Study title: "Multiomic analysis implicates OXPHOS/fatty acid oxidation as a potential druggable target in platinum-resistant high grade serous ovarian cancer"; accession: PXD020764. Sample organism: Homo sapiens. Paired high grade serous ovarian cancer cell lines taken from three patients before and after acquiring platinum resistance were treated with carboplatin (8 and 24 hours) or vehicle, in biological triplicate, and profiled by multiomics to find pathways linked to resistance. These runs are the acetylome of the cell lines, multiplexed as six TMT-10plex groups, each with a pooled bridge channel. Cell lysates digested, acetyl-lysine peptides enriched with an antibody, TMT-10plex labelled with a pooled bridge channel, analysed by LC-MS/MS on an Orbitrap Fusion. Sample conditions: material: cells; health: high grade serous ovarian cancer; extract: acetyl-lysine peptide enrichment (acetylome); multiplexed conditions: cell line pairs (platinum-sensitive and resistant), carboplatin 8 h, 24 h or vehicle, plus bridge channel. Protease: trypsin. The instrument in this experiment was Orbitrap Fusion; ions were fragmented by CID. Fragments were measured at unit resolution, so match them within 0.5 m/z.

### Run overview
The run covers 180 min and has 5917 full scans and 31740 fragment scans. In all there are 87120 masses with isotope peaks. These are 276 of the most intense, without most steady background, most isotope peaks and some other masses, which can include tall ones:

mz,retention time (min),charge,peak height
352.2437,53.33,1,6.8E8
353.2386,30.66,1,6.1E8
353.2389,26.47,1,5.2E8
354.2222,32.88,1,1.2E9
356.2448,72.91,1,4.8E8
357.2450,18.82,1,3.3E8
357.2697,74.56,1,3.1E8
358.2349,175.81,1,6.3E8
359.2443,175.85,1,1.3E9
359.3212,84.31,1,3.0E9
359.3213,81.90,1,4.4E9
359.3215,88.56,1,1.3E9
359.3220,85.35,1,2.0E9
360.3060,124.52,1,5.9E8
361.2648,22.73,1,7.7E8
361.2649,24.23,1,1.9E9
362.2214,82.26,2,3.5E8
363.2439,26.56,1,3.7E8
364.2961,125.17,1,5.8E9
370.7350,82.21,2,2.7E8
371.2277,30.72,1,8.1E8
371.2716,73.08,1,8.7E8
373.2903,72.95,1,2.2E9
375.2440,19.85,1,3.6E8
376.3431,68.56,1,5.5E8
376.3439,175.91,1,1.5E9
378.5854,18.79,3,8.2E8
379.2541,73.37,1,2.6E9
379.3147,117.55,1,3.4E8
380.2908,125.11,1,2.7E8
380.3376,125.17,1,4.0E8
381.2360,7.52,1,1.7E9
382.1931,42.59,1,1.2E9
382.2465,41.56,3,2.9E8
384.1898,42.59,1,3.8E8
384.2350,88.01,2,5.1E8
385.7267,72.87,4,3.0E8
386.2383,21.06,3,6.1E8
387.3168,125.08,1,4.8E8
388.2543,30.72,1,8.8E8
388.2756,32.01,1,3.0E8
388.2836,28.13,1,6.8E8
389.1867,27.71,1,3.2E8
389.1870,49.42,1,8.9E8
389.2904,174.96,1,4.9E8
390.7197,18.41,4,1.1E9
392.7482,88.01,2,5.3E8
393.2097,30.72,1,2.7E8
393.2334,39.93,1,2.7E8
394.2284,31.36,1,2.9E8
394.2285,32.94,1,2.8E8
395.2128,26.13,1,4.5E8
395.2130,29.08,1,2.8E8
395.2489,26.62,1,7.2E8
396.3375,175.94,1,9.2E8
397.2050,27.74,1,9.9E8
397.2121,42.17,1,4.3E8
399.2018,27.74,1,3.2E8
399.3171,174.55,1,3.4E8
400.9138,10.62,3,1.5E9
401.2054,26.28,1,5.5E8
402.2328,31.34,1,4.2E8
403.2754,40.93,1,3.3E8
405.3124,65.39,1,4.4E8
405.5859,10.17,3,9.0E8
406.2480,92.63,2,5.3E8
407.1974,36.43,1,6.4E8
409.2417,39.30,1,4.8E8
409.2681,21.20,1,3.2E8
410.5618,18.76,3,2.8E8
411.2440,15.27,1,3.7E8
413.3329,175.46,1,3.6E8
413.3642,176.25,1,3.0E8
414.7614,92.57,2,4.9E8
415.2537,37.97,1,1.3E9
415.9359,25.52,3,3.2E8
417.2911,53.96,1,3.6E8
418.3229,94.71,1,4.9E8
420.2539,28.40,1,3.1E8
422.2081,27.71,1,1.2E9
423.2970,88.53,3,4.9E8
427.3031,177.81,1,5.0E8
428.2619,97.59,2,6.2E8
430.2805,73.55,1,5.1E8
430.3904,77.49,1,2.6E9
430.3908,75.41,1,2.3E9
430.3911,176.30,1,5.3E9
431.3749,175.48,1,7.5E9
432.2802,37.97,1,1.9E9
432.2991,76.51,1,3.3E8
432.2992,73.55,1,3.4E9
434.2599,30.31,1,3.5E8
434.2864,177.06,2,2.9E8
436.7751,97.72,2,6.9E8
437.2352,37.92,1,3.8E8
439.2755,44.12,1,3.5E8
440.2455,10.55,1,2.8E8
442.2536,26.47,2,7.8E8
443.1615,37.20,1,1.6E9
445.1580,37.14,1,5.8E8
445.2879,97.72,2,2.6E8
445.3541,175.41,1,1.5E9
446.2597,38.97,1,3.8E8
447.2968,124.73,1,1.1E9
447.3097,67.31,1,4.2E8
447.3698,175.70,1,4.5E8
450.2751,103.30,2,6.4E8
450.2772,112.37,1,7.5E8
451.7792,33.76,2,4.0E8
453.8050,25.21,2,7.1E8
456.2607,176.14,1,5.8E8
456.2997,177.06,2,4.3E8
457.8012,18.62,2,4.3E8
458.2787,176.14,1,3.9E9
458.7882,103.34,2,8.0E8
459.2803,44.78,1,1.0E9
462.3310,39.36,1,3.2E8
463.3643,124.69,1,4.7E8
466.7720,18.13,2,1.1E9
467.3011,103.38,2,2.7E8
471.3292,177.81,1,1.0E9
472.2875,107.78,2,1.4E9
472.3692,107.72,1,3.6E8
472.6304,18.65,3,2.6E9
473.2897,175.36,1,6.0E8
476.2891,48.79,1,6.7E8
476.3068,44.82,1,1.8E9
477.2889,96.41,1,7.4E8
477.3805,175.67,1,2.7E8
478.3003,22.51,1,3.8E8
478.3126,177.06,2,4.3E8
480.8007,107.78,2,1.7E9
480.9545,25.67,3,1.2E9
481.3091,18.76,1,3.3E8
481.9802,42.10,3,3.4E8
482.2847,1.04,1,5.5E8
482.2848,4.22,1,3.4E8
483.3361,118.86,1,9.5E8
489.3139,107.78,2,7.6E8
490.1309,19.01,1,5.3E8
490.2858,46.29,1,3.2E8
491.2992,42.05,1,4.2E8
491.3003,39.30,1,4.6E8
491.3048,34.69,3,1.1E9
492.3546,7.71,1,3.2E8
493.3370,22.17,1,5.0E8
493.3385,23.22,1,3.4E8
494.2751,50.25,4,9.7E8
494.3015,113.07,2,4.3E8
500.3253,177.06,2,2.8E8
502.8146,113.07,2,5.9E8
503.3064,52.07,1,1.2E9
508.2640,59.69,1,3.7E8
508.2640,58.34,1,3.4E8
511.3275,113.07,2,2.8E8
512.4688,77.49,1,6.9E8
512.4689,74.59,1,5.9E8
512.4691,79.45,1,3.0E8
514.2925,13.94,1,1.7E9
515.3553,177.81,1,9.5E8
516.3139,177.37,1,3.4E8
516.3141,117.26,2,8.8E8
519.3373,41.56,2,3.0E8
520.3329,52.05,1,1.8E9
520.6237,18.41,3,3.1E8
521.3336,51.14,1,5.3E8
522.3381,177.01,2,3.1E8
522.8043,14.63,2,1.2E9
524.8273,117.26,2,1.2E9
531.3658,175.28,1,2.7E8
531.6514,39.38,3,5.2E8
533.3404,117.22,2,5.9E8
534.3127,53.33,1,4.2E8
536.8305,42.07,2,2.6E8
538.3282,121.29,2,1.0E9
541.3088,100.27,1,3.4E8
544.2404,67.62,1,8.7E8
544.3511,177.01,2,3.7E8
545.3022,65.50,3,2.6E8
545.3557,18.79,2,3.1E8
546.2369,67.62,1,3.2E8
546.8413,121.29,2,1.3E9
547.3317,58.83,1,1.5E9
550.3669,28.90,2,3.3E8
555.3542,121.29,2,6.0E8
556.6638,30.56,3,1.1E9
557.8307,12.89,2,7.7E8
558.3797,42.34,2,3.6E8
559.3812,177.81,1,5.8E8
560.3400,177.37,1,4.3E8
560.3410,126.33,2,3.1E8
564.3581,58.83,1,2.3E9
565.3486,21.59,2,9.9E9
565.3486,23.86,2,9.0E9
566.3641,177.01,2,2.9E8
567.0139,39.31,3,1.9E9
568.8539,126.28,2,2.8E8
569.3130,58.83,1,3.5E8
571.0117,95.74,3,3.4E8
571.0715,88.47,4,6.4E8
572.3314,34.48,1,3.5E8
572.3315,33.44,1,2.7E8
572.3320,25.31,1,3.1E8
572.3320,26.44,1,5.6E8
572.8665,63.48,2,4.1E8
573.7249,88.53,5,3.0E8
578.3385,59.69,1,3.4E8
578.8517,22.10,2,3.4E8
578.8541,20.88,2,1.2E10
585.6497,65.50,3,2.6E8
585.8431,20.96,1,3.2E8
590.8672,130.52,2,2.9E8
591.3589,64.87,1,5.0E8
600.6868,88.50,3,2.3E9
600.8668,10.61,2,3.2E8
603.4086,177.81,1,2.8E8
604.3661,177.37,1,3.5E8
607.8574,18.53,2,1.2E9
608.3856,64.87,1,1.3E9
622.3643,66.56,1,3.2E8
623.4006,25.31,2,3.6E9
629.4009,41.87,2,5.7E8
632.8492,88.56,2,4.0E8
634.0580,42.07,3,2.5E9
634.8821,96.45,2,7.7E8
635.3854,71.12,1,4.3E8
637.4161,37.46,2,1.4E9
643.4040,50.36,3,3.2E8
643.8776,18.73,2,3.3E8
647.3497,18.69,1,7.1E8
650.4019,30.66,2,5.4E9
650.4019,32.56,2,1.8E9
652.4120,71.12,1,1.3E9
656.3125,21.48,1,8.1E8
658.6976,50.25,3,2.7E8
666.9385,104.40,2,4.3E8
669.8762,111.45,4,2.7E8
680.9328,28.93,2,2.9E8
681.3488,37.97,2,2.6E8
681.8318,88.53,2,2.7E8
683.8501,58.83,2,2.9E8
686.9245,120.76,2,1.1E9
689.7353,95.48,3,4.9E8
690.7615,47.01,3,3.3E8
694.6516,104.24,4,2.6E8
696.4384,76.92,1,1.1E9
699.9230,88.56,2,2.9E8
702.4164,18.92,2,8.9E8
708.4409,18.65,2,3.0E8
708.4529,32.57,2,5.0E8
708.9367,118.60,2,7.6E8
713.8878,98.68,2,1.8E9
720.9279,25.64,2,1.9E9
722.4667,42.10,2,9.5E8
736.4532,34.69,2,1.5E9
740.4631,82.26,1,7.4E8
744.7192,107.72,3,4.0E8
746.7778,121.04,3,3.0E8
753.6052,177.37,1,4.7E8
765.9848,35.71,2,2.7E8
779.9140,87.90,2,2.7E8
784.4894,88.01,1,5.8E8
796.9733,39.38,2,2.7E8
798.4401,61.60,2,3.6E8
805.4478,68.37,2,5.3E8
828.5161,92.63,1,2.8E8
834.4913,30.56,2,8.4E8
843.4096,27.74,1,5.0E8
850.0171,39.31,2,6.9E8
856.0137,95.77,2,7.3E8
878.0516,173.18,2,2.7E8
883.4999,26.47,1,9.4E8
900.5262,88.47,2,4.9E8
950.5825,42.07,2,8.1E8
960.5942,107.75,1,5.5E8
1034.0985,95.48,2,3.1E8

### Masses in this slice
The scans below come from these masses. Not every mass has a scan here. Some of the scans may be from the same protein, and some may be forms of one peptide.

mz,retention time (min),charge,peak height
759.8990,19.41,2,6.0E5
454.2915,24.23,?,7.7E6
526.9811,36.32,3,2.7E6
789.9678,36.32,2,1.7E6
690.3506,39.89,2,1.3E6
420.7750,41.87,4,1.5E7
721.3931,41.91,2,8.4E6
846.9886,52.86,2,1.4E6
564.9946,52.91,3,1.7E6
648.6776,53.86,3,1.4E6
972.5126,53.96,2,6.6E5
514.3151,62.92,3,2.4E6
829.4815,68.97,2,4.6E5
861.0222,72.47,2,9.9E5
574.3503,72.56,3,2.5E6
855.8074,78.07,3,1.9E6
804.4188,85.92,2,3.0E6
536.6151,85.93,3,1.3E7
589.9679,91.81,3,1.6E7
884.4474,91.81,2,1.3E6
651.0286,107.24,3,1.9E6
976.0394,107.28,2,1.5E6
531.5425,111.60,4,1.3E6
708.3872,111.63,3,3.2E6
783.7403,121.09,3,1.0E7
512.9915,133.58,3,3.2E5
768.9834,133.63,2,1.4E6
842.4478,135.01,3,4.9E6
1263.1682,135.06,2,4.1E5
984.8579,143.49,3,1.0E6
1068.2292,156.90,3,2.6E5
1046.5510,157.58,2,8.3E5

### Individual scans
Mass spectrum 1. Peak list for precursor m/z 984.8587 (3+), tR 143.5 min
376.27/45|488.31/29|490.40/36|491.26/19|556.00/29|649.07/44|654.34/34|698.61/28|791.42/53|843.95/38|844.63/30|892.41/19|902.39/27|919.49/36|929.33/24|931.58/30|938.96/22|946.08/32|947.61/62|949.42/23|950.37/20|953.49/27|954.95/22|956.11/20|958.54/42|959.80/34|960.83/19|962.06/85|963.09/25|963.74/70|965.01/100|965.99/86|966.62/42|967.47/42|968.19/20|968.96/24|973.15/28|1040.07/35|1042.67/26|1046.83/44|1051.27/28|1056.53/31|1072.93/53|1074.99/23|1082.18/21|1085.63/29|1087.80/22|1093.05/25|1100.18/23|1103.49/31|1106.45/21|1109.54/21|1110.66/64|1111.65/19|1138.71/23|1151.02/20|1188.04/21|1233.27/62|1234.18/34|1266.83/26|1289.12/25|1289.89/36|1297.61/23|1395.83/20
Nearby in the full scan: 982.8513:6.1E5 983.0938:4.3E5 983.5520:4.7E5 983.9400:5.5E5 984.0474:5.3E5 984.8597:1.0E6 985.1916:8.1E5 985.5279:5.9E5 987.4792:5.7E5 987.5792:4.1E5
Peak identities: y1+ at 376.27 | b2+ at 488.31 | y2+ at 491.26 | b8++ at 556.00 | y3+ at 654.34 | b10++ at 698.61 | y4+ at 791.42 | b12++ at 843.95 | y5-NH3+ at 902.39 | y5+ at 919.49 | b14-H2O++ at 973.15 | y15++ or y7-H2O+ at 1085.63 | y7+ at 1103.49 | b8+ at 1110.66 | b8+ M+1 at 1111.65 | y18++ at 1233.27 | y19++ at 1297.61 | b10+ at 1395.83
Rank 1: [TMT6plex]-EEPPTTLLWVQYYLAQHYDK[TMT6plex] [high, 99%]
Source protein: N-alpha-acetyltransferase 15, NatA auxiliary subunit (NAA15, Q9BXJ9)

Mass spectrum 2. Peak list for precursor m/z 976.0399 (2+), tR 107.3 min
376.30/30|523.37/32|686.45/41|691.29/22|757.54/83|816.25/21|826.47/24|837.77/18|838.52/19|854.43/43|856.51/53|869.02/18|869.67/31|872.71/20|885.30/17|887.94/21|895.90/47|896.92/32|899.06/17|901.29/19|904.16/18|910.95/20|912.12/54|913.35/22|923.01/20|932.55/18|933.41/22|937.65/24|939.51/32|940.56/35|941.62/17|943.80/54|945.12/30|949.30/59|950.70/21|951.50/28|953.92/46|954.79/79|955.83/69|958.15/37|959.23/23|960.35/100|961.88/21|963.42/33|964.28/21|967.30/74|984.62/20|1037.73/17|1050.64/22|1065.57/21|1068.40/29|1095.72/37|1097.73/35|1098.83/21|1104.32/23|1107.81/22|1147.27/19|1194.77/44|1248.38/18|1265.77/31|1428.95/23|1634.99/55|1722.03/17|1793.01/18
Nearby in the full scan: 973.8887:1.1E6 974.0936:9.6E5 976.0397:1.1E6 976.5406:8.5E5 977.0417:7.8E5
Peak identities: y1+ at 376.30 | y2+ at 523.37 | y3+ at 686.45 | b4+ at 691.29 | y4+ at 757.54 | a5+ at 826.47 | y5-H2O+ at 838.52 | b5+ at 854.43 | y5+ at 856.51 | prec-H2O++ at 967.30 | y6+ at 984.62 | b7+ at 1095.72 | y7+ at 1097.73 | y7+ M+1 at 1098.83 | b8+ at 1194.77 | b9+ at 1265.77 | b10+ at 1428.95 | y11+ at 1634.99
Rank 1: [TMT6plex]-SPYNYLQVAYFK[TMT6plex] [high, 99%]
Source protein: Prolyl 3-hydroxylase 1 (P3H1, Q32P28)

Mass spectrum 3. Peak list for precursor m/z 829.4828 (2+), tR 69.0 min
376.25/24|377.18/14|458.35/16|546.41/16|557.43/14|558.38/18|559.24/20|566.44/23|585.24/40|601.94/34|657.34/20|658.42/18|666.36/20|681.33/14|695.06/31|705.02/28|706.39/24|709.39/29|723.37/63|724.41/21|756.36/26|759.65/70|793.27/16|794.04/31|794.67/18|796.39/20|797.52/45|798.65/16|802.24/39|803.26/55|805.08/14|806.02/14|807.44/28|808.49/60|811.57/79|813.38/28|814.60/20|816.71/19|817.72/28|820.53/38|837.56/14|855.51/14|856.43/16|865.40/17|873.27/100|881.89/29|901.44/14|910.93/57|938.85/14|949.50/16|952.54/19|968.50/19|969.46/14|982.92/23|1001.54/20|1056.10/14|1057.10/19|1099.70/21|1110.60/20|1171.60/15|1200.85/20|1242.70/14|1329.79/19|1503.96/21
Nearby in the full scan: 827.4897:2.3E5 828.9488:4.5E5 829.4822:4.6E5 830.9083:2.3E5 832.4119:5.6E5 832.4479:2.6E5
Peak identities: y1+ at 376.25 | b2+ at 458.35 | y2+ at 546.41 | b3+ at 559.24 | b4+ at 706.39 | y3+ at 709.39 | b5+ at 793.27 | y4+ at 808.49 | prec-H2O++ at 820.53 | y5+ at 865.40 | b7+ at 949.50 | y6+ at 952.54 | y7+ at 1099.70 | y8+ at 1200.85 | y9+ at 1329.79
Rank 1: [TMT6plex]-VETFSGVYK[Acetyl]K[TMT6plex] [high, 99%]
Source protein: Small ribosomal subunit protein eS7 (RPS7, P62081)

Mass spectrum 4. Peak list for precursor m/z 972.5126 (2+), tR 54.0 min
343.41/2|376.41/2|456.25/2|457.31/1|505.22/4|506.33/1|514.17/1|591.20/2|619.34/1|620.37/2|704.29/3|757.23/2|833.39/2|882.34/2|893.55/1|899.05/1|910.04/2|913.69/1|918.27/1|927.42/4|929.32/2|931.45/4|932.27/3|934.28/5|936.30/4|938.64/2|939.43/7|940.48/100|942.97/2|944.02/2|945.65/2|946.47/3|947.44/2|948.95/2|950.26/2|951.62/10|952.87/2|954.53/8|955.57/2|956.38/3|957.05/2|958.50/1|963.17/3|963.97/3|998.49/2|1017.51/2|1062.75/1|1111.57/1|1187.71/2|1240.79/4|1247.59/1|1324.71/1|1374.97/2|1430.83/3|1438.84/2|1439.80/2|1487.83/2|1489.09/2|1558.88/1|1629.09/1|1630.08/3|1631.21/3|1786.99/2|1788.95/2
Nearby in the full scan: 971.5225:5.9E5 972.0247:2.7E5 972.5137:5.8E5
Peak identities: y6+ at 704.29 | y7+ at 833.39 | b7+ at 927.42 | y8-NH3+ at 929.32 | y8+ at 946.47 | y8+ M+1 at 947.44 | y9+ at 1017.51 | y10+ at 1187.71 | b10+ at 1240.79 | y13+ at 1430.83
Rank 1: [TMT6plex]-GVQGGEK[Acetyl]ALEIC[Carbamidomethyl]GAQR [fairly high, 90%]
Source protein: Testis-specific Y-encoded-like protein 1 (TSPYL1, Q9H0U9)

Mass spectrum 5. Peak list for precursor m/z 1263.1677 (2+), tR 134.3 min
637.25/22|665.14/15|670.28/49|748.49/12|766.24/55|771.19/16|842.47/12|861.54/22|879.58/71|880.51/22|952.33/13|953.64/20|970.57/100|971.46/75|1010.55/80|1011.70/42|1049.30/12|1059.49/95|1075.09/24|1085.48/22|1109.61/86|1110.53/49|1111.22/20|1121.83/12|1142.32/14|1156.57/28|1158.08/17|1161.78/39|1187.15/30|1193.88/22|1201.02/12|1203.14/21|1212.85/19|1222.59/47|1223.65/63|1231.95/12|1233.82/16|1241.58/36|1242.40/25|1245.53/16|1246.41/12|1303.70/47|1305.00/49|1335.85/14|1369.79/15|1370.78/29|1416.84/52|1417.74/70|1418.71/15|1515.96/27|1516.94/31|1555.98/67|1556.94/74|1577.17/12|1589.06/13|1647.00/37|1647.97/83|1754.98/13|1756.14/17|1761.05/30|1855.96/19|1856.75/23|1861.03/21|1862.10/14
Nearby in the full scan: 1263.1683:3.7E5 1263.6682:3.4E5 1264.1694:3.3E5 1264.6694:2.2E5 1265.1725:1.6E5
Peak identities: a5+ at 637.25 | b5+ at 665.14 | y6+ at 670.28 | b6-H2O+ at 748.49 | b6+ at 766.24 | y8+ at 842.47 | b7-H2O+ at 861.54 | b7+ at 879.58 | b7+ M+1 at 880.51 | y9+ at 970.57 | y9+ M+1 at 971.46 | b8+ at 1010.55 | b8+ M+1 at 1011.70 | y10+ at 1085.48 | b9+ at 1109.61 | b9+ M+1 at 1110.53 | y11+ at 1156.57 | b10+ at 1222.59 | y12+ at 1303.70 | b11+ at 1369.79 | y13+ at 1416.84 | y14+ at 1515.96 | y14+ M+1 at 1516.94 | b13+ at 1555.98 | b13+ M+1 at 1556.94 | y15+ at 1647.00 | b15+ at 1754.98 | b15+ M+1 at 1756.14 | b16+ at 1855.96 | y17+ at 1861.03 | y17+ M+1 at 1862.10
Rank 1: [TMT6plex]-GAGSYTIMVLFADQATPTSPIR [high, 99%]
Source protein: Filamin-A (FLNA, P21333)

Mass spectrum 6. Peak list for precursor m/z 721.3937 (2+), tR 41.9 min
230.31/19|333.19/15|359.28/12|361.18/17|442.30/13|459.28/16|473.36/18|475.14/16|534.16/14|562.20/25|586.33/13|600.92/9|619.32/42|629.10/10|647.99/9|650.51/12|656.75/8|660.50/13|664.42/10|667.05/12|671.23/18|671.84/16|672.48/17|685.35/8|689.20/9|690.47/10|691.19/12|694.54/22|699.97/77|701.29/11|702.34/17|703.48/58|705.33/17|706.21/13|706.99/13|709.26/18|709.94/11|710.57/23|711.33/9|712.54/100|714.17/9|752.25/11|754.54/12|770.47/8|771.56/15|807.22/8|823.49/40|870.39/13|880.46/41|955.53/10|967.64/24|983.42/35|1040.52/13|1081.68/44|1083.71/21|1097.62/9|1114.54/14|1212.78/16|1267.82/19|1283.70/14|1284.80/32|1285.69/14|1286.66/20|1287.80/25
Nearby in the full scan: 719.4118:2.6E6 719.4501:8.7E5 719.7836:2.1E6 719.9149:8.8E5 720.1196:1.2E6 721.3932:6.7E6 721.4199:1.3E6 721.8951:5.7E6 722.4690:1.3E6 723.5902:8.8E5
Peak identities: a1+ at 333.19 | b1+ at 361.18 | y4-NH3+ at 442.30 | y4+ at 459.28 | b2+ at 475.14 | a3+ at 534.16 | b3+ at 562.20 | b4+ at 619.32 | prec-H2O++ at 712.54 | y8+ at 823.49 | b7+ at 870.39 | y9+ at 880.46 | y10+ at 967.64 | b8+ at 983.42 | b9+ at 1040.52 | y11+ at 1081.68 | b10+ at 1097.62 | b11+ at 1267.82
Rank 1: [TMT6plex]-MNSGPPGLGGK[Acetyl]R [high, 99%]
Source protein: Ribosome biogenesis regulatory protein homolog (RRS1, Q15050)

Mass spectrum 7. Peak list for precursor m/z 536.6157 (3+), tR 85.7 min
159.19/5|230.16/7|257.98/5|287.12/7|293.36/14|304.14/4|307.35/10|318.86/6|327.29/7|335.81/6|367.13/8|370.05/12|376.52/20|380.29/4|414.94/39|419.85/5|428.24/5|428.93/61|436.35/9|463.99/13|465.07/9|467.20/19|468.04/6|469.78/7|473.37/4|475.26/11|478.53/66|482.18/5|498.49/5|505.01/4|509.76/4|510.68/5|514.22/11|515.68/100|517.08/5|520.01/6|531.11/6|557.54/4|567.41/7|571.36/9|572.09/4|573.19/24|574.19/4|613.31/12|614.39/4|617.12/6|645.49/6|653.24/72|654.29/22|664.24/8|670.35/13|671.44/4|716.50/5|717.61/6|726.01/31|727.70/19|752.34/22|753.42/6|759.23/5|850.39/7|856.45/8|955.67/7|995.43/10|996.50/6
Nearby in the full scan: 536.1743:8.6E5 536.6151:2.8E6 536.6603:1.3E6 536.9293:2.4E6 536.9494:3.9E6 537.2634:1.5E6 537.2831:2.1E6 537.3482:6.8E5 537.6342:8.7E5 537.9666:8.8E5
Peak identities: imm W at 159.19 | y2-NH3+ at 287.12 | y2+ at 304.14 | b3++ at 307.35 | b1+ at 367.13 | y5++ at 376.52 | b5++ at 428.93 | y3+ at 467.20 | y3+ M+1 at 468.04 | b6++ at 478.53 | b2+ at 514.22 | b7++ at 571.36 | b3+ at 613.31 | b3+ M+1 at 614.39 | y4+ at 653.24 | y4+ M+1 at 654.29 | b4+ at 670.35 | b4+ M+1 at 671.44 | y5+ at 752.34 | y5+ M+1 at 753.42 | b5+ at 856.45 | y7+ at 995.43 | y7+ M+1 at 996.50
Rank 1: [TMT6plex]-HFVGWVWYER [high, 99%]
Source protein: Beta-glucuronidase (GUSB, P08236)

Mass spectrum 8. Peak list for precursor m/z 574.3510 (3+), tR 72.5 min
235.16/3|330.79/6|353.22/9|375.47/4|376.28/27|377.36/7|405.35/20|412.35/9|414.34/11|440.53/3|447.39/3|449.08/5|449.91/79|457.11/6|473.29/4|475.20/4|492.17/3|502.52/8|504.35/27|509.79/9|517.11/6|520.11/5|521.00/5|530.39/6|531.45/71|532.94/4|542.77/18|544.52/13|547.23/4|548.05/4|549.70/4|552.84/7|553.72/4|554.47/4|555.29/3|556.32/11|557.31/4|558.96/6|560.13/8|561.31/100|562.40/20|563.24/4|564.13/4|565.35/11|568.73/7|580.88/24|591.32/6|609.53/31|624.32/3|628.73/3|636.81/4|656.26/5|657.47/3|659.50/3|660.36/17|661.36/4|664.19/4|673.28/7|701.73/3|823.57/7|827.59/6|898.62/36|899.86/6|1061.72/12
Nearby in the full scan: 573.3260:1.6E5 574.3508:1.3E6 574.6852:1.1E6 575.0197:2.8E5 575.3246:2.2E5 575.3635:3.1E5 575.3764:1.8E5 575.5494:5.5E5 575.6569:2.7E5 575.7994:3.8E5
Peak identities: y1+ at 376.28 | y1+ M+1 at 377.36 | b6-H2O++ at 405.35 | y5++ at 412.35 | b6++ at 414.34 | b7++ at 449.91 | y2+ at 504.35 | b8++ at 531.45 | y7++ at 532.94 | y3+ at 561.31 | y3+ M+1 at 562.40 | b9++ at 580.88 | b10++ at 609.53 | y4+ at 660.36 | y5+ at 823.57 | b6+ at 827.59 | b7+ at 898.62 | b8+ at 1061.72
Rank 1: [TMT6plex]-GLGLSK[Acetyl]AYVGQK[TMT6plex] [high, 99%]
Source protein: Filamin-A (FLNA, P21333)

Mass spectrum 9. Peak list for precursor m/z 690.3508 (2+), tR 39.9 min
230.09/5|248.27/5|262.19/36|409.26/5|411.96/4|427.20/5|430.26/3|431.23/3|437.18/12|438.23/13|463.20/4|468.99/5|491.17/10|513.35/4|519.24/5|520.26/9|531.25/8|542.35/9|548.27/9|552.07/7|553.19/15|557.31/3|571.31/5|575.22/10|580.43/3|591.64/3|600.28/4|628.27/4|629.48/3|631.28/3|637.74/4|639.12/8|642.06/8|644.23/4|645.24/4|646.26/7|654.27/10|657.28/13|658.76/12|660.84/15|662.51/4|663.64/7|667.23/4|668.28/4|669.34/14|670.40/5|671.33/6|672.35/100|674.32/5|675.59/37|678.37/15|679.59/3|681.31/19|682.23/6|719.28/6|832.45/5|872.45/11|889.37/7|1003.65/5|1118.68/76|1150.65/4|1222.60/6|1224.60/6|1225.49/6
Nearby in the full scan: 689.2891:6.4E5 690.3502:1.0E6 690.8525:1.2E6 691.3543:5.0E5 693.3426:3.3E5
Peak identities: y2+ at 262.19 | a3+ at 463.20 | b3+ at 491.17 | a4+ at 520.26 | b4+ at 548.27 | b5+ at 645.24 | a6+ at 674.32 | y5+ at 678.37 | prec-H2O++ at 681.31 | y7+ at 832.45 | b7+ at 872.45 | y8+ at 889.37 | b8+ at 1003.65 | b9+ at 1118.68
Rank 1: [TMT6plex]-GGFGPGK[Acetyl]MDSR [high, 99%]
Source protein: RNA-binding protein FUS (FUS, P35637)

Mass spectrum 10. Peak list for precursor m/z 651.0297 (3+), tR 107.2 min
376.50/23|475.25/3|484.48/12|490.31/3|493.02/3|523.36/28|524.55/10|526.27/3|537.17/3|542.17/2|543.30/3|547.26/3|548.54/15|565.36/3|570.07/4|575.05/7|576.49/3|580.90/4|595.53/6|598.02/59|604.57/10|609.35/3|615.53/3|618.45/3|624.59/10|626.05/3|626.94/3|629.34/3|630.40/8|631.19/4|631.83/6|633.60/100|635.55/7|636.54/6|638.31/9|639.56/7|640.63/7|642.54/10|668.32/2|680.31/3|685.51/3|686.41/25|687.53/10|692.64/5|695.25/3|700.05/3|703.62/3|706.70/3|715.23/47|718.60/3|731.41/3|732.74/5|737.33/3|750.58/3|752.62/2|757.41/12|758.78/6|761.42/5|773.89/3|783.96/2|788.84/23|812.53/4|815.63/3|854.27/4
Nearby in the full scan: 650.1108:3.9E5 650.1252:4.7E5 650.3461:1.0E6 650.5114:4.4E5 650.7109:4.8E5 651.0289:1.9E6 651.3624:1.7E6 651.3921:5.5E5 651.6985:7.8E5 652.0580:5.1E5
The same neutral mass as scan 2, in a different charge state and at about the same time. Shared peaks include that scan's y1+, y2+, y3+ and y4+.
Peak identities: y1+ at 376.50 | b6++ at 484.48 | y2+ at 523.36 | y2+ M+1 at 524.55 | b7++ at 548.54 | b8++ at 598.02 | b9-H2O++ at 624.59 | b9++ at 633.60 | y3+ at 686.41 | y3+ M+1 at 687.53 | b10++ at 715.23 | y4+ at 757.41 | b11++ at 788.84
Rank 1: [TMT6plex]-SPYNYLQVAYFK[TMT6plex] [high, 99%]
Source protein: Prolyl 3-hydroxylase 1 (P3H1, Q32P28)

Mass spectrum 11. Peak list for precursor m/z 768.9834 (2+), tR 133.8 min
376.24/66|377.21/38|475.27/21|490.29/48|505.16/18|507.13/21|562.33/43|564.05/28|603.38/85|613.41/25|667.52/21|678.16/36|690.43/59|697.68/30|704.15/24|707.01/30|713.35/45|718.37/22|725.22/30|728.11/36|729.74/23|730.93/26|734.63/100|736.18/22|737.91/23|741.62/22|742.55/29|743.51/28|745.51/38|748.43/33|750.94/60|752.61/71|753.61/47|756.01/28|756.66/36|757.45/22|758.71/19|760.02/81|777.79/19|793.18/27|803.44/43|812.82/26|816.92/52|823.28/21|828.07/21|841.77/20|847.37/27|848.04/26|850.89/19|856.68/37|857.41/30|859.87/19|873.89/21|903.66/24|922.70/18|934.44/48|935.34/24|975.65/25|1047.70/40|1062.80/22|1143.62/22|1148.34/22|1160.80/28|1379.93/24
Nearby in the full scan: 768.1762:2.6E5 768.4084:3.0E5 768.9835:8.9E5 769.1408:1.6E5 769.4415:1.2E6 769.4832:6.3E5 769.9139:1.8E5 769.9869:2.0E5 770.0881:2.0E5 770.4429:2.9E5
Peak identities: y1+ at 376.24 | y2+ at 475.27 | b2+ at 490.29 | y3+ at 562.33 | b3+ at 603.38 | y4+ at 690.43 | prec-H2O++ at 760.02 | y5+ at 803.44 | b5+ at 847.37 | y6+ at 934.44 | y6+ M+1 at 935.34 | b6+ at 975.65 | y7+ at 1047.70 | b8-H2O+ at 1143.62 | y8+ at 1160.80
Rank 1: [TMT6plex]-FLLMLQSVK[TMT6plex] [high, 99%]
Source protein: N-alpha-acetyltransferase 15, NatA auxiliary subunit (NAA15, Q9BXJ9) (or a close relative)

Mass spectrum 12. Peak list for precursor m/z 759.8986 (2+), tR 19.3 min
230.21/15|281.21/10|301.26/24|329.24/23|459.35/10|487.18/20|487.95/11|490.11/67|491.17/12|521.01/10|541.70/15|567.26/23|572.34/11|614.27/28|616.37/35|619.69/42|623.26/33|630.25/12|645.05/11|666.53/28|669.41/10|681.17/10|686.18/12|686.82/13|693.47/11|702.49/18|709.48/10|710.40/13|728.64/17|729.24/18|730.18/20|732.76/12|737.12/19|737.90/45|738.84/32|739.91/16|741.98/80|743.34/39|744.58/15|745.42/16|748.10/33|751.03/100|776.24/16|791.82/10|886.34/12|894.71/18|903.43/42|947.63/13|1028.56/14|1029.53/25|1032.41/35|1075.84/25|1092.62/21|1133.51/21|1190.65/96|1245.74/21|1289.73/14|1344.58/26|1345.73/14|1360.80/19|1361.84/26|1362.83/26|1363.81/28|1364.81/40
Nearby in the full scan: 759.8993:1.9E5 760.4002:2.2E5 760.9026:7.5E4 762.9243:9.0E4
Peak identities: a1+ at 301.26 | b1+ at 329.24 | a3+ at 459.35 | b3+ at 487.18 | y9++ at 567.26 | y4+ at 572.34 | b4+ at 616.37 | b9++ at 623.26 | y5-NH3+ at 669.41 | y5+ at 686.18 | y6+ at 743.34 | prec-H2O++ at 751.03 | b5+ at 776.24 | y7-NH3+ at 886.34 | y7+ at 903.43 | b7+ at 947.63 | y8+ at 1032.41 | y9+ at 1133.51 | y10+ at 1190.65 | b9+ at 1245.74 | b10+ at 1344.58 | b10+ M+1 at 1345.73
Rank 1: [TMT6plex]-VGTEC[Carbamidomethyl]GNQK[Acetyl]VR [high, 99%]
Source protein: Filamin-A (FLNA, P21333)

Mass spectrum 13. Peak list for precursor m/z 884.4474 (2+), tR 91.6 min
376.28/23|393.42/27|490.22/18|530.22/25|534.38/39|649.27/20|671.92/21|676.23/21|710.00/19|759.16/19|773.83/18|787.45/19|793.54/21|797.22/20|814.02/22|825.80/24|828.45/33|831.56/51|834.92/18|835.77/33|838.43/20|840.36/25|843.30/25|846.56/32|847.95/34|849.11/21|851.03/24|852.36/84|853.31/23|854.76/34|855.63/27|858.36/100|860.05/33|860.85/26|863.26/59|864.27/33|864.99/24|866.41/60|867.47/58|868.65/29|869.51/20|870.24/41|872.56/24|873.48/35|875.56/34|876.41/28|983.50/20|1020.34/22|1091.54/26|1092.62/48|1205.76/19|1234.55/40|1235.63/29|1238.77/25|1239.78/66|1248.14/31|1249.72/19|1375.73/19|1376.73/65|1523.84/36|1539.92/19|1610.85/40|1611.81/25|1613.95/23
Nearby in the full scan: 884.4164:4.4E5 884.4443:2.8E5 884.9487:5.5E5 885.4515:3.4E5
Peak identities: b1+ at 393.42 | b6++ at 490.22 | b2+ at 530.22 | a3+ at 649.27 | y6+ at 676.23 | y8+ at 846.56 | prec-H2O++ at 875.56 | y10+ at 1091.54 | b7+ at 1092.62 | b8+ at 1205.76 | y11+ at 1238.77 | y12+ or b10-H2O+ at 1375.73
Rank 1: [TMT6plex]-YHFNMGLLMGEAR [high, 99%]
Source protein: Glutamine--tRNA ligase (QARS1, P47897)

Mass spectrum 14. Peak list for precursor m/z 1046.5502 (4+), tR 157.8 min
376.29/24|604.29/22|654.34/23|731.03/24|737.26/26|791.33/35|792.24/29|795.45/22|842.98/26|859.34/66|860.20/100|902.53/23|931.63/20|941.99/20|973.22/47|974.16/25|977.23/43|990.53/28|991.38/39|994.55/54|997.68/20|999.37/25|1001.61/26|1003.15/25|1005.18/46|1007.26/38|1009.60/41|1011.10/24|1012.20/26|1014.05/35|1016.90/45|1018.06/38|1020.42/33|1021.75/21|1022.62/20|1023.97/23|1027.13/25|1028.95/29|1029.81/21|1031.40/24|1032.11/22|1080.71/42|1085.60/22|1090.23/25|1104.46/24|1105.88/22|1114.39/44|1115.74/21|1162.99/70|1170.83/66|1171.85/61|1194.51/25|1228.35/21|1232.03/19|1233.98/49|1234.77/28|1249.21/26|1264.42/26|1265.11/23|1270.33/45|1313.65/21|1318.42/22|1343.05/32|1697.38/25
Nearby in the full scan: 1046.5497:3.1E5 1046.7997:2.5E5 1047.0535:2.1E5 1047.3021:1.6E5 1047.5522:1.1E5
Against scan 1, this peptide measures about 1230.62 Da heavier. Recurring here: scan 1's y1+, y3+ and y4+. Moved by the same mass, divided by the ion's charge: that scan's b8++ to 1170.83 (b17++ here), b10++ to 1313.65 (b19++ here).
Peak identities: y1+ at 376.29 | b3+ at 604.29 | y3+ at 654.34 | b9++ at 731.03 | y4+ at 791.33 | b10++ at 795.45 | b11++ at 860.20 | y5-NH3+ or y20-H2O+++ at 902.53 | b6+ at 931.63 | y6+ at 990.53 | b14++ at 1007.26 | b16++ at 1114.39 | b17++ at 1170.83 | y27+++ or b27+++ at 1232.03 | b18++ at 1264.42 | b28+++ at 1270.33 | b19++ at 1313.65 | b25++ at 1697.38
Rank 1: [TMT6plex]-LFNPN[Deamidated]DDGK[TMT6plex]EEPPTTLLWVQYYLAQHYDK[TMT6plex] [medium, 70%]; else [TMT6plex]-LFN[Deamidated]PNDDGK[TMT6plex]EEPPTTLLWVQYYLAQHYDK[TMT6plex] [very low, 15%]; else [TMT6plex]-LFNPNDDGK[TMT6plex]EEPPTTLLWVQYYLAQHYDK[TMT6plex] isolated at M+1 [very low, 5%]
Source protein: N-alpha-acetyltransferase 15, NatA auxiliary subunit (NAA15, Q9BXJ9)

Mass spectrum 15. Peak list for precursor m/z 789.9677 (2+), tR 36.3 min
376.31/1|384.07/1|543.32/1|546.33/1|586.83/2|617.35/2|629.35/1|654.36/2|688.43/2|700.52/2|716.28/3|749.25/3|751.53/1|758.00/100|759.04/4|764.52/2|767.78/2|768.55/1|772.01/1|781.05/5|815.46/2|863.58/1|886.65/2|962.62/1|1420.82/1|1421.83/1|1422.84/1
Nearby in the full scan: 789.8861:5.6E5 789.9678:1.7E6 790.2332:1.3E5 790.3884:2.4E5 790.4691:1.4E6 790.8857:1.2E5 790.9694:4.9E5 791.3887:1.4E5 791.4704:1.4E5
Peak identities: y1+ at 376.31 | b4+ at 617.35 | b5+ at 716.28 | y4+ at 764.52 | prec-H2O++ at 781.05 | b6+ at 815.46 | b7+ at 886.65
Rank 1: [TMT6plex]-TTGQVVAM[Oxidation]K[Acetyl]K[TMT6plex] [fairly high, 90%]
Source protein: Cyclin-dependent kinase 1 (CDK1, P06493)

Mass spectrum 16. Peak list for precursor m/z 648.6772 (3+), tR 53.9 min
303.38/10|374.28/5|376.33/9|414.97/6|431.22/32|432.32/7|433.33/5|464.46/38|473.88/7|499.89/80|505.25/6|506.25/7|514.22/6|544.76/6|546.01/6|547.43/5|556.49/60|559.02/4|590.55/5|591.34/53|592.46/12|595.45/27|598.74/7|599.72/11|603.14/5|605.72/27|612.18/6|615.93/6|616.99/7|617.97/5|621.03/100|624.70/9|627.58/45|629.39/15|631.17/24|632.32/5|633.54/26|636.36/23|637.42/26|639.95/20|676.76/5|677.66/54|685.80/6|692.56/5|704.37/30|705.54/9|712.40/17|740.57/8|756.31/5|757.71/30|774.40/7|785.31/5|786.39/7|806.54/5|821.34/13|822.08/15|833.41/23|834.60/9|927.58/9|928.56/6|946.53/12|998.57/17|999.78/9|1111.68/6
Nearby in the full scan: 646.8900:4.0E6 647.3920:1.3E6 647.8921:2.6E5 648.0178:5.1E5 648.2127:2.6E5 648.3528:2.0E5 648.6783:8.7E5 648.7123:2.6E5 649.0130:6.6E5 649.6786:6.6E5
The same neutral mass as scan 4, at another charge and at about the same time. The peaks in common include scan 4's b7+, y6+, y7+ and y8+.
Peak identities: y3+ at 374.28 | y4+ at 431.22 | y4+ M+1 at 432.32 | b7++ at 464.46 | y8++ at 473.88 | b8++ at 499.89 | b9++ at 556.49 | y5+ at 591.34 | y5+ M+1 at 592.46 | b10++ at 621.03 | b11++ at 677.66 | y6+ at 704.37 | y6+ M+1 at 705.54 | b12++ at 757.71 | y7+ at 833.41 | y7+ M+1 at 834.60 | b7+ at 927.58 | b7+ M+1 at 928.56 | y8+ at 946.53 | b8+ at 998.57 | b9+ at 1111.68
Rank 1: [TMT6plex]-GVQGGEK[Acetyl]ALEIC[Carbamidomethyl]GAQR [high, 99%]
Source protein: Testis-specific Y-encoded-like protein 1 (TSPYL1, Q9H0U9)

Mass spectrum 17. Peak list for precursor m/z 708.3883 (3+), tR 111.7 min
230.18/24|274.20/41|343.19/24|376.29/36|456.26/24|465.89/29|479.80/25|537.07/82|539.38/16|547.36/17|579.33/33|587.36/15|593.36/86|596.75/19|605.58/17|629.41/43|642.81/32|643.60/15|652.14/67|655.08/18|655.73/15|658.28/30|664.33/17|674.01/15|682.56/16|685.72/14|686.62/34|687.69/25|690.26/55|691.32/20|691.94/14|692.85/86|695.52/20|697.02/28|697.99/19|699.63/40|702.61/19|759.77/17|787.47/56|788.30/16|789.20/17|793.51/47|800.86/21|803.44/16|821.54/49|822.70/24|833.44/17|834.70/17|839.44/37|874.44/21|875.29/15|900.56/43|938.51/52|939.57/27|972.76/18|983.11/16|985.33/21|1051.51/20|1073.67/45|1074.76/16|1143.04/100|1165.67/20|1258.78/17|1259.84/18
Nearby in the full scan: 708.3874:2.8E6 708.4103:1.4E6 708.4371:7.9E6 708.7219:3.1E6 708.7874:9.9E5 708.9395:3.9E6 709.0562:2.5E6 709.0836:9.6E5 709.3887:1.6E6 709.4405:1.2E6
Peak identities: y4++ at 274.20 | b1+ at 343.19 | b2+ at 456.26 | b6++ at 479.80 | b7++ at 537.07 | y4+ at 547.36 | b8++ at 593.36 | b9++ at 642.81 | y10++ at 652.14 | b4+ at 690.26 | b4+ M+1 at 691.32 | prec-H2O+++ at 702.61 | b11++ at 789.20 | b5-H2O+ at 803.44 | b5+ at 821.54 | b5+ M+1 at 822.70 | y13++ at 834.70 | y6+ at 839.44 | y7+ at 938.51 | y7+ M+1 at 939.57 | y8+ at 1051.51 | y9+ at 1165.67
Rank 1: [TMT6plex]-LLPHMHNIVEYMLQR [high, 99%]
Source protein: Transportin-1 (TNPO1, Q92973)

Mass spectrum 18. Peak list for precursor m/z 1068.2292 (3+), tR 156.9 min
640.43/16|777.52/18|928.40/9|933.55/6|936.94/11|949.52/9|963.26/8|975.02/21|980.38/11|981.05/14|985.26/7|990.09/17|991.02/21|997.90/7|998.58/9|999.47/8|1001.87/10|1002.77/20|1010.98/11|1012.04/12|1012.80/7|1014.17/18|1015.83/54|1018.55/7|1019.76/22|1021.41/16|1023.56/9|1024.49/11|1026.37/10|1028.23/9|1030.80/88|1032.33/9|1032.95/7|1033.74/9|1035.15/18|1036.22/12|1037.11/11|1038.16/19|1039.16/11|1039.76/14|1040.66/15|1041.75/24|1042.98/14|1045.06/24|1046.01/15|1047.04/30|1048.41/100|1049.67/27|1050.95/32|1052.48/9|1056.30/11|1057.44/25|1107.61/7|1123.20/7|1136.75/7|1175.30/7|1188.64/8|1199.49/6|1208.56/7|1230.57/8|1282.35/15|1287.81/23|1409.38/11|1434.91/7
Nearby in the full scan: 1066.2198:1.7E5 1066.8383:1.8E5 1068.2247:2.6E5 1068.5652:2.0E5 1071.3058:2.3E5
Peak identities: y6+ at 640.43 | y7+ at 777.52 | b7+ at 928.40 | y9+ at 933.55 | b16++ at 997.90 | b9+ at 1188.64 | y12+ at 1208.56 | b22++ at 1282.35 | b10+ at 1287.81 | b11+ at 1434.91
Rank 1: [TMT6plex]-TNTPADVFIVFTDNETFAGGVHPAIALR [fairly high, 90%]
Source protein: RNA-binding protein RO60 (RO60, P10155)

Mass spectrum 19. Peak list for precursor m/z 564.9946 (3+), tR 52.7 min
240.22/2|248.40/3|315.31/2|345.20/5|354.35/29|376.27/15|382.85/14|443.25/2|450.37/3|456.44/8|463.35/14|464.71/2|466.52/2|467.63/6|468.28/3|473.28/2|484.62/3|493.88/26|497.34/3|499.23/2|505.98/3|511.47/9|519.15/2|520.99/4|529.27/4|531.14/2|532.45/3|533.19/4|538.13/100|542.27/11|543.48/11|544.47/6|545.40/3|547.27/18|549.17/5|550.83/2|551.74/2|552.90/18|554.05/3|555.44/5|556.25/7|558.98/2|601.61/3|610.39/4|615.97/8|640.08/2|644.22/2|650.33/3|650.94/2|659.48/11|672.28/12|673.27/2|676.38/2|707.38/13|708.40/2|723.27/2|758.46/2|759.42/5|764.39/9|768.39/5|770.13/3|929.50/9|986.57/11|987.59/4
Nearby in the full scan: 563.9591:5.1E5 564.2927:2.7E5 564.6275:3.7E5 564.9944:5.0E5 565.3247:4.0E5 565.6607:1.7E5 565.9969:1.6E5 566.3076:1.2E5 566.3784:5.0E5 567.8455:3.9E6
Peak identities: y4++ at 354.35 | y1+ at 376.27 | y5++ at 382.85 | y2+ at 463.35 | b7++ at 493.88 | y7++ at 511.47 | b8++ at 542.27 | b3-NH3+ at 556.25 | y3+ at 610.39 | b9++ at 615.97 | b10++ or y10-H2O++ at 659.48 | b4+ at 672.28 | b4+ M+1 at 673.27 | y4+ at 707.38 | y4+ M+1 at 708.40 | b5+ at 759.42 | y5+ at 764.39 | b6+ at 929.50 | b7+ at 986.57 | b7+ M+1 at 987.59
Rank 1: [TMT6plex]-QNTVSK[Acetyl]GPFSK[TMT6plex] [high, 99%]
Source protein: Histone acetyltransferase KAT6A (KAT6A, Q92794)

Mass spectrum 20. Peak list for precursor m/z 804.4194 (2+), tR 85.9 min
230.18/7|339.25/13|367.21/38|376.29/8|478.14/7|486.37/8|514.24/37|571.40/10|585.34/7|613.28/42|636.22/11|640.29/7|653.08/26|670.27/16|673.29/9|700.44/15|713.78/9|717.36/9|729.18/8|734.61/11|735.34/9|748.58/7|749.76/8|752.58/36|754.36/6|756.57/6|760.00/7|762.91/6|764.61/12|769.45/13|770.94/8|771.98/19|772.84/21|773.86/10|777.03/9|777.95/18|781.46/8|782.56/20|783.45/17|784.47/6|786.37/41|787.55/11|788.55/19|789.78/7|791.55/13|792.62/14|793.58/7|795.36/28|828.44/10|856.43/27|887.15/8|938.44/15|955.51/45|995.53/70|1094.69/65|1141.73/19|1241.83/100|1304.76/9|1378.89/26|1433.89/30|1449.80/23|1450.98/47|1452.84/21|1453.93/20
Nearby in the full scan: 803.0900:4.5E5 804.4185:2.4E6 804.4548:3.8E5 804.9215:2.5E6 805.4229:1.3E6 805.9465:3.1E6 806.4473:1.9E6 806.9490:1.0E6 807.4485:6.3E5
The same neutral mass as scan 7, in a different charge state and at about the same time. The peaks in common include that scan's b1+, b2+, b3+, b4+, b5+, b7++, y5+ and y7+.
Peak identities: a1+ at 339.25 | b1+ at 367.21 | a2+ at 486.37 | b2+ at 514.24 | b7++ at 571.40 | a3+ at 585.34 | b3+ at 613.28 | y4-NH3+ at 636.22 | y4+ or b8++ at 653.08 | b4+ at 670.27 | b9++ at 717.36 | y5-NH3+ at 735.34 | y5+ at 752.58 | prec-H2O++ at 795.36 | b5+ at 856.43 | y6+ at 938.44 | b6+ at 955.51 | y7+ at 995.53 | y8+ at 1094.69 | b7+ at 1141.73 | y9+ at 1241.83 | b8+ at 1304.76 | b9+ at 1433.89
Rank 1: [TMT6plex]-HFVGWVWYER [high, 99%]
Source protein: Beta-glucuronidase (GUSB, P08236)

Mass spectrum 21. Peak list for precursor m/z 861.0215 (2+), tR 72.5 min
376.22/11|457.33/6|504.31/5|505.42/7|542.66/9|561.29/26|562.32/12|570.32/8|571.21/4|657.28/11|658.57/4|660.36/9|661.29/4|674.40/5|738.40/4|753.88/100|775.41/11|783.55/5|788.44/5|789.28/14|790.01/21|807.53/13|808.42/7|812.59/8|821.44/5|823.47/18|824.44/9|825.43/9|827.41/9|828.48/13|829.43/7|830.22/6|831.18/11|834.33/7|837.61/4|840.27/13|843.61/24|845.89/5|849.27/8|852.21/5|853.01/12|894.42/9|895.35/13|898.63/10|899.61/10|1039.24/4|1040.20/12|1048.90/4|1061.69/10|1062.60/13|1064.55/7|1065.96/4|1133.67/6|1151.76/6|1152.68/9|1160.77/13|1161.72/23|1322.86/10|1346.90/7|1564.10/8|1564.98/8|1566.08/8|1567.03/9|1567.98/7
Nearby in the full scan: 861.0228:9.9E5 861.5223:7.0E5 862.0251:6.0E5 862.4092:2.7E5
The same neutral mass as scan 8, at another charge and at about the same time. Recurring here: that scan's b6+, b7+, b8+, y1+, y2+, y3+, y4+ and y5+.
Peak identities: y1+ at 376.22 | b3+ at 457.33 | y2+ at 504.31 | y3+ at 561.29 | y3+ M+1 at 562.32 | b4+ at 570.32 | b5+ at 657.28 | y4+ at 660.36 | y4+ M+1 at 661.29 | y5+ at 823.47 | y5+ M+1 at 824.44 | b6+ at 827.41 | prec-H2O++ at 852.21 | y6+ at 894.42 | b7+ at 898.63 | b8+ at 1061.69 | y7+ at 1064.55 | y8-H2O+ at 1133.67 | y8+ at 1151.76 | b9+ at 1160.77
Rank 1: [TMT6plex]-GLGLSK[Acetyl]AYVGQK[TMT6plex] [high, 99%]
Source protein: Filamin-A (FLNA, P21333)

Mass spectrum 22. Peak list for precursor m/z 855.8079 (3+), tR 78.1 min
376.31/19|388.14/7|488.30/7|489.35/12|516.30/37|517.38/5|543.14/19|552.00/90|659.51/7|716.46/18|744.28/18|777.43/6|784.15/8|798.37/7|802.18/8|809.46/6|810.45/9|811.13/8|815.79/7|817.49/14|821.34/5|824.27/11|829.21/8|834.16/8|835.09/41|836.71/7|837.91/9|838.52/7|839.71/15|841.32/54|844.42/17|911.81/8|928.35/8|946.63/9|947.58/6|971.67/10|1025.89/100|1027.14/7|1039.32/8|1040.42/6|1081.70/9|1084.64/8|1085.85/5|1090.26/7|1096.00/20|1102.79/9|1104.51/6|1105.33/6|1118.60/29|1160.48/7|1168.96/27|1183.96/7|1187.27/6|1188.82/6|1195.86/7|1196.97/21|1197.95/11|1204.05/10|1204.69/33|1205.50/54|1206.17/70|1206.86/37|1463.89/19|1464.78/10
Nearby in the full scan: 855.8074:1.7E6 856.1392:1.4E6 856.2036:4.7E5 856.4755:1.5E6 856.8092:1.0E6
Peak identities: y1+ at 376.31 | b2+ at 388.14 | a3+ at 488.30 | y2+ at 489.35 | b3+ at 516.30 | b3+ M+1 at 517.38 | y7++ at 552.00 | y3+ at 659.51 | y4+ at 716.46 | b5+ at 744.28 | b12++ at 810.45 | y5+ at 817.49 | y13++ at 911.81 | y6+ at 946.63 | y6+ M+1 at 947.58 | y15++ at 1025.89 | b16++ at 1039.32 | b17++ at 1096.00 | y7+ at 1102.79
Rank 1: [TMT6plex]-TGQPMINLYTDRETGK[Acetyl]LK[TMT6plex] [high, 99%]
Source protein: RNA-binding protein FUS (FUS, P35637)

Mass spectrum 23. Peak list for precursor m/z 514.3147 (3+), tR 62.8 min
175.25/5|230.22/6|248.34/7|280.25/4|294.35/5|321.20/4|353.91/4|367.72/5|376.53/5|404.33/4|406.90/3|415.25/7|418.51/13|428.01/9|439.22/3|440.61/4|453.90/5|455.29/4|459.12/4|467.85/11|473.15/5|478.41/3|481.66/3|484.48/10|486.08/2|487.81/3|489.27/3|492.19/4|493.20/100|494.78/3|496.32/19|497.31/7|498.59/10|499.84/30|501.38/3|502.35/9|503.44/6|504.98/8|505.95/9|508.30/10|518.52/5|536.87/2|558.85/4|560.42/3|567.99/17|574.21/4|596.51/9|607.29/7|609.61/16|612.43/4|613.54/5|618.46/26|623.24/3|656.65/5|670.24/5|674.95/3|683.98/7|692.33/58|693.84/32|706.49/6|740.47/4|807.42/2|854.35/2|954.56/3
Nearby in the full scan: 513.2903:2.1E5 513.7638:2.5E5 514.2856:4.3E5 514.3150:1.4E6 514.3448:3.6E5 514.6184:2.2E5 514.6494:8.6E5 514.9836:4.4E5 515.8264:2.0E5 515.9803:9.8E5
Peak identities: y6++ at 353.91 | y7++ at 404.33 | b3++ at 418.51 | b4++ at 467.85 | prec-H2O+++ at 508.30 | b6++ at 567.99 | y5+ at 607.29 | b7-H2O++ at 609.61 | b7++ at 618.46 | b8++ at 683.98 | y7+ at 807.42 | y8+ at 954.56
Rank 1: [TMT6plex]-K[TMT6plex]FTVTVTMR [high, 99%]
Source protein: Large ribosomal subunit protein bL28m (MRPL28, Q13084)

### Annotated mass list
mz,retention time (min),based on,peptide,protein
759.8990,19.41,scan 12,[TMT6plex]-VGTEC[Carbamidomethyl]GNQK[Acetyl]VR,FLNA
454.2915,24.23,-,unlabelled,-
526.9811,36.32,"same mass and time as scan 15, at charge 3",[TMT6plex]-TTGQVVAM[Oxidation]K[Acetyl]K[TMT6plex],CDK1
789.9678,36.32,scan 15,[TMT6plex]-TTGQVVAM[Oxidation]K[Acetyl]K[TMT6plex],CDK1
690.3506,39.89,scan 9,[TMT6plex]-GGFGPGK[Acetyl]MDSR,FUS
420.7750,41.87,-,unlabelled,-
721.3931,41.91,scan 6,[TMT6plex]-MNSGPPGLGGK[Acetyl]R,RRS1
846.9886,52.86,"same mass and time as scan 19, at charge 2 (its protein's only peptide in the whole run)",[TMT6plex]-QNTVSK[Acetyl]GPFSK[TMT6plex],KAT6A (rests on one peptide)
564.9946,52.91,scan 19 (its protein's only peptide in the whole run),[TMT6plex]-QNTVSK[Acetyl]GPFSK[TMT6plex],KAT6A (rests on one peptide)
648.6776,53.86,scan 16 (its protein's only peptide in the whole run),[TMT6plex]-GVQGGEK[Acetyl]ALEIC[Carbamidomethyl]GAQR,TSPYL1 (rests on one peptide)
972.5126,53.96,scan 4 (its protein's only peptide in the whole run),[TMT6plex]-GVQGGEK[Acetyl]ALEIC[Carbamidomethyl]GAQR,TSPYL1 (rests on one peptide)
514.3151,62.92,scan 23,[TMT6plex]-K[TMT6plex]FTVTVTMR,MRPL28
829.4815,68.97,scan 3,[TMT6plex]-VETFSGVYK[Acetyl]K[TMT6plex],RPS7
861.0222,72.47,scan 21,[TMT6plex]-GLGLSK[Acetyl]AYVGQK[TMT6plex],FLNA
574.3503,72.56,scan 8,[TMT6plex]-GLGLSK[Acetyl]AYVGQK[TMT6plex],FLNA
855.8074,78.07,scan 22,[TMT6plex]-TGQPMINLYTDRETGK[Acetyl]LK[TMT6plex],FUS
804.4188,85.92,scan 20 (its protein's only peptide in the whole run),[TMT6plex]-HFVGWVWYER,GUSB (rests on one peptide)
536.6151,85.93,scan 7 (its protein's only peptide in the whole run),[TMT6plex]-HFVGWVWYER,GUSB (rests on one peptide)
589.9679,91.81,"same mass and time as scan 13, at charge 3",[TMT6plex]-YHFNMGLLMGEAR,QARS1
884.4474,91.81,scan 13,[TMT6plex]-YHFNMGLLMGEAR,QARS1
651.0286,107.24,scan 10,[TMT6plex]-SPYNYLQVAYFK[TMT6plex],P3H1
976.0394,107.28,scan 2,[TMT6plex]-SPYNYLQVAYFK[TMT6plex],P3H1
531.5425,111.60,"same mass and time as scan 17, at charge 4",[TMT6plex]-LLPHMHNIVEYMLQR,TNPO1
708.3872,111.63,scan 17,[TMT6plex]-LLPHMHNIVEYMLQR,TNPO1
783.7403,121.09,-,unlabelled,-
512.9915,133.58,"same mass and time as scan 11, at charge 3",[TMT6plex]-FLLMLQSVK[TMT6plex],NAA15 (or a close relative)
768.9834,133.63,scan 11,[TMT6plex]-FLLMLQSVK[TMT6plex],NAA15 (or a close relative)
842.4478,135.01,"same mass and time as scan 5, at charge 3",[TMT6plex]-GAGSYTIMVLFADQATPTSPIR,FLNA
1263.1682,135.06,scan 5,[TMT6plex]-GAGSYTIMVLFADQATPTSPIR,FLNA
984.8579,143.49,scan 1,[TMT6plex]-EEPPTTLLWVQYYLAQHYDK[TMT6plex],NAA15
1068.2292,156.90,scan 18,[TMT6plex]-TNTPADVFIVFTDNETFAGGVHPAIALR,RO60
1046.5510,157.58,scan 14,[TMT6plex]-LFNPN[Deamidated]DDGK[TMT6plex]EEPPTTLLWVQYYLAQHYDK[TMT6plex] (modification uncertain),NAA15

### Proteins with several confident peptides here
- Scans 1, 11 and 14: 3 peptides of N-alpha-acetyltransferase 15, NatA auxiliary subunit (NAA15, Q9BXJ9). These scans cover residues 358-386 and 688-696 of its 866 residues. 1 of the peptides could also come from a close relative.
- Scans 5, 8, 12 and 21: 3 peptides of Filamin-A (FLNA, P21333). These scans cover residues 570-580, 842-863 and 2564-2575 of its 2647 residues.
- Scans 9 and 22: 2 peptides of RNA-binding protein FUS (FUS, P35637). These scans cover residues 317-334 and 504-514 of its 526 residues.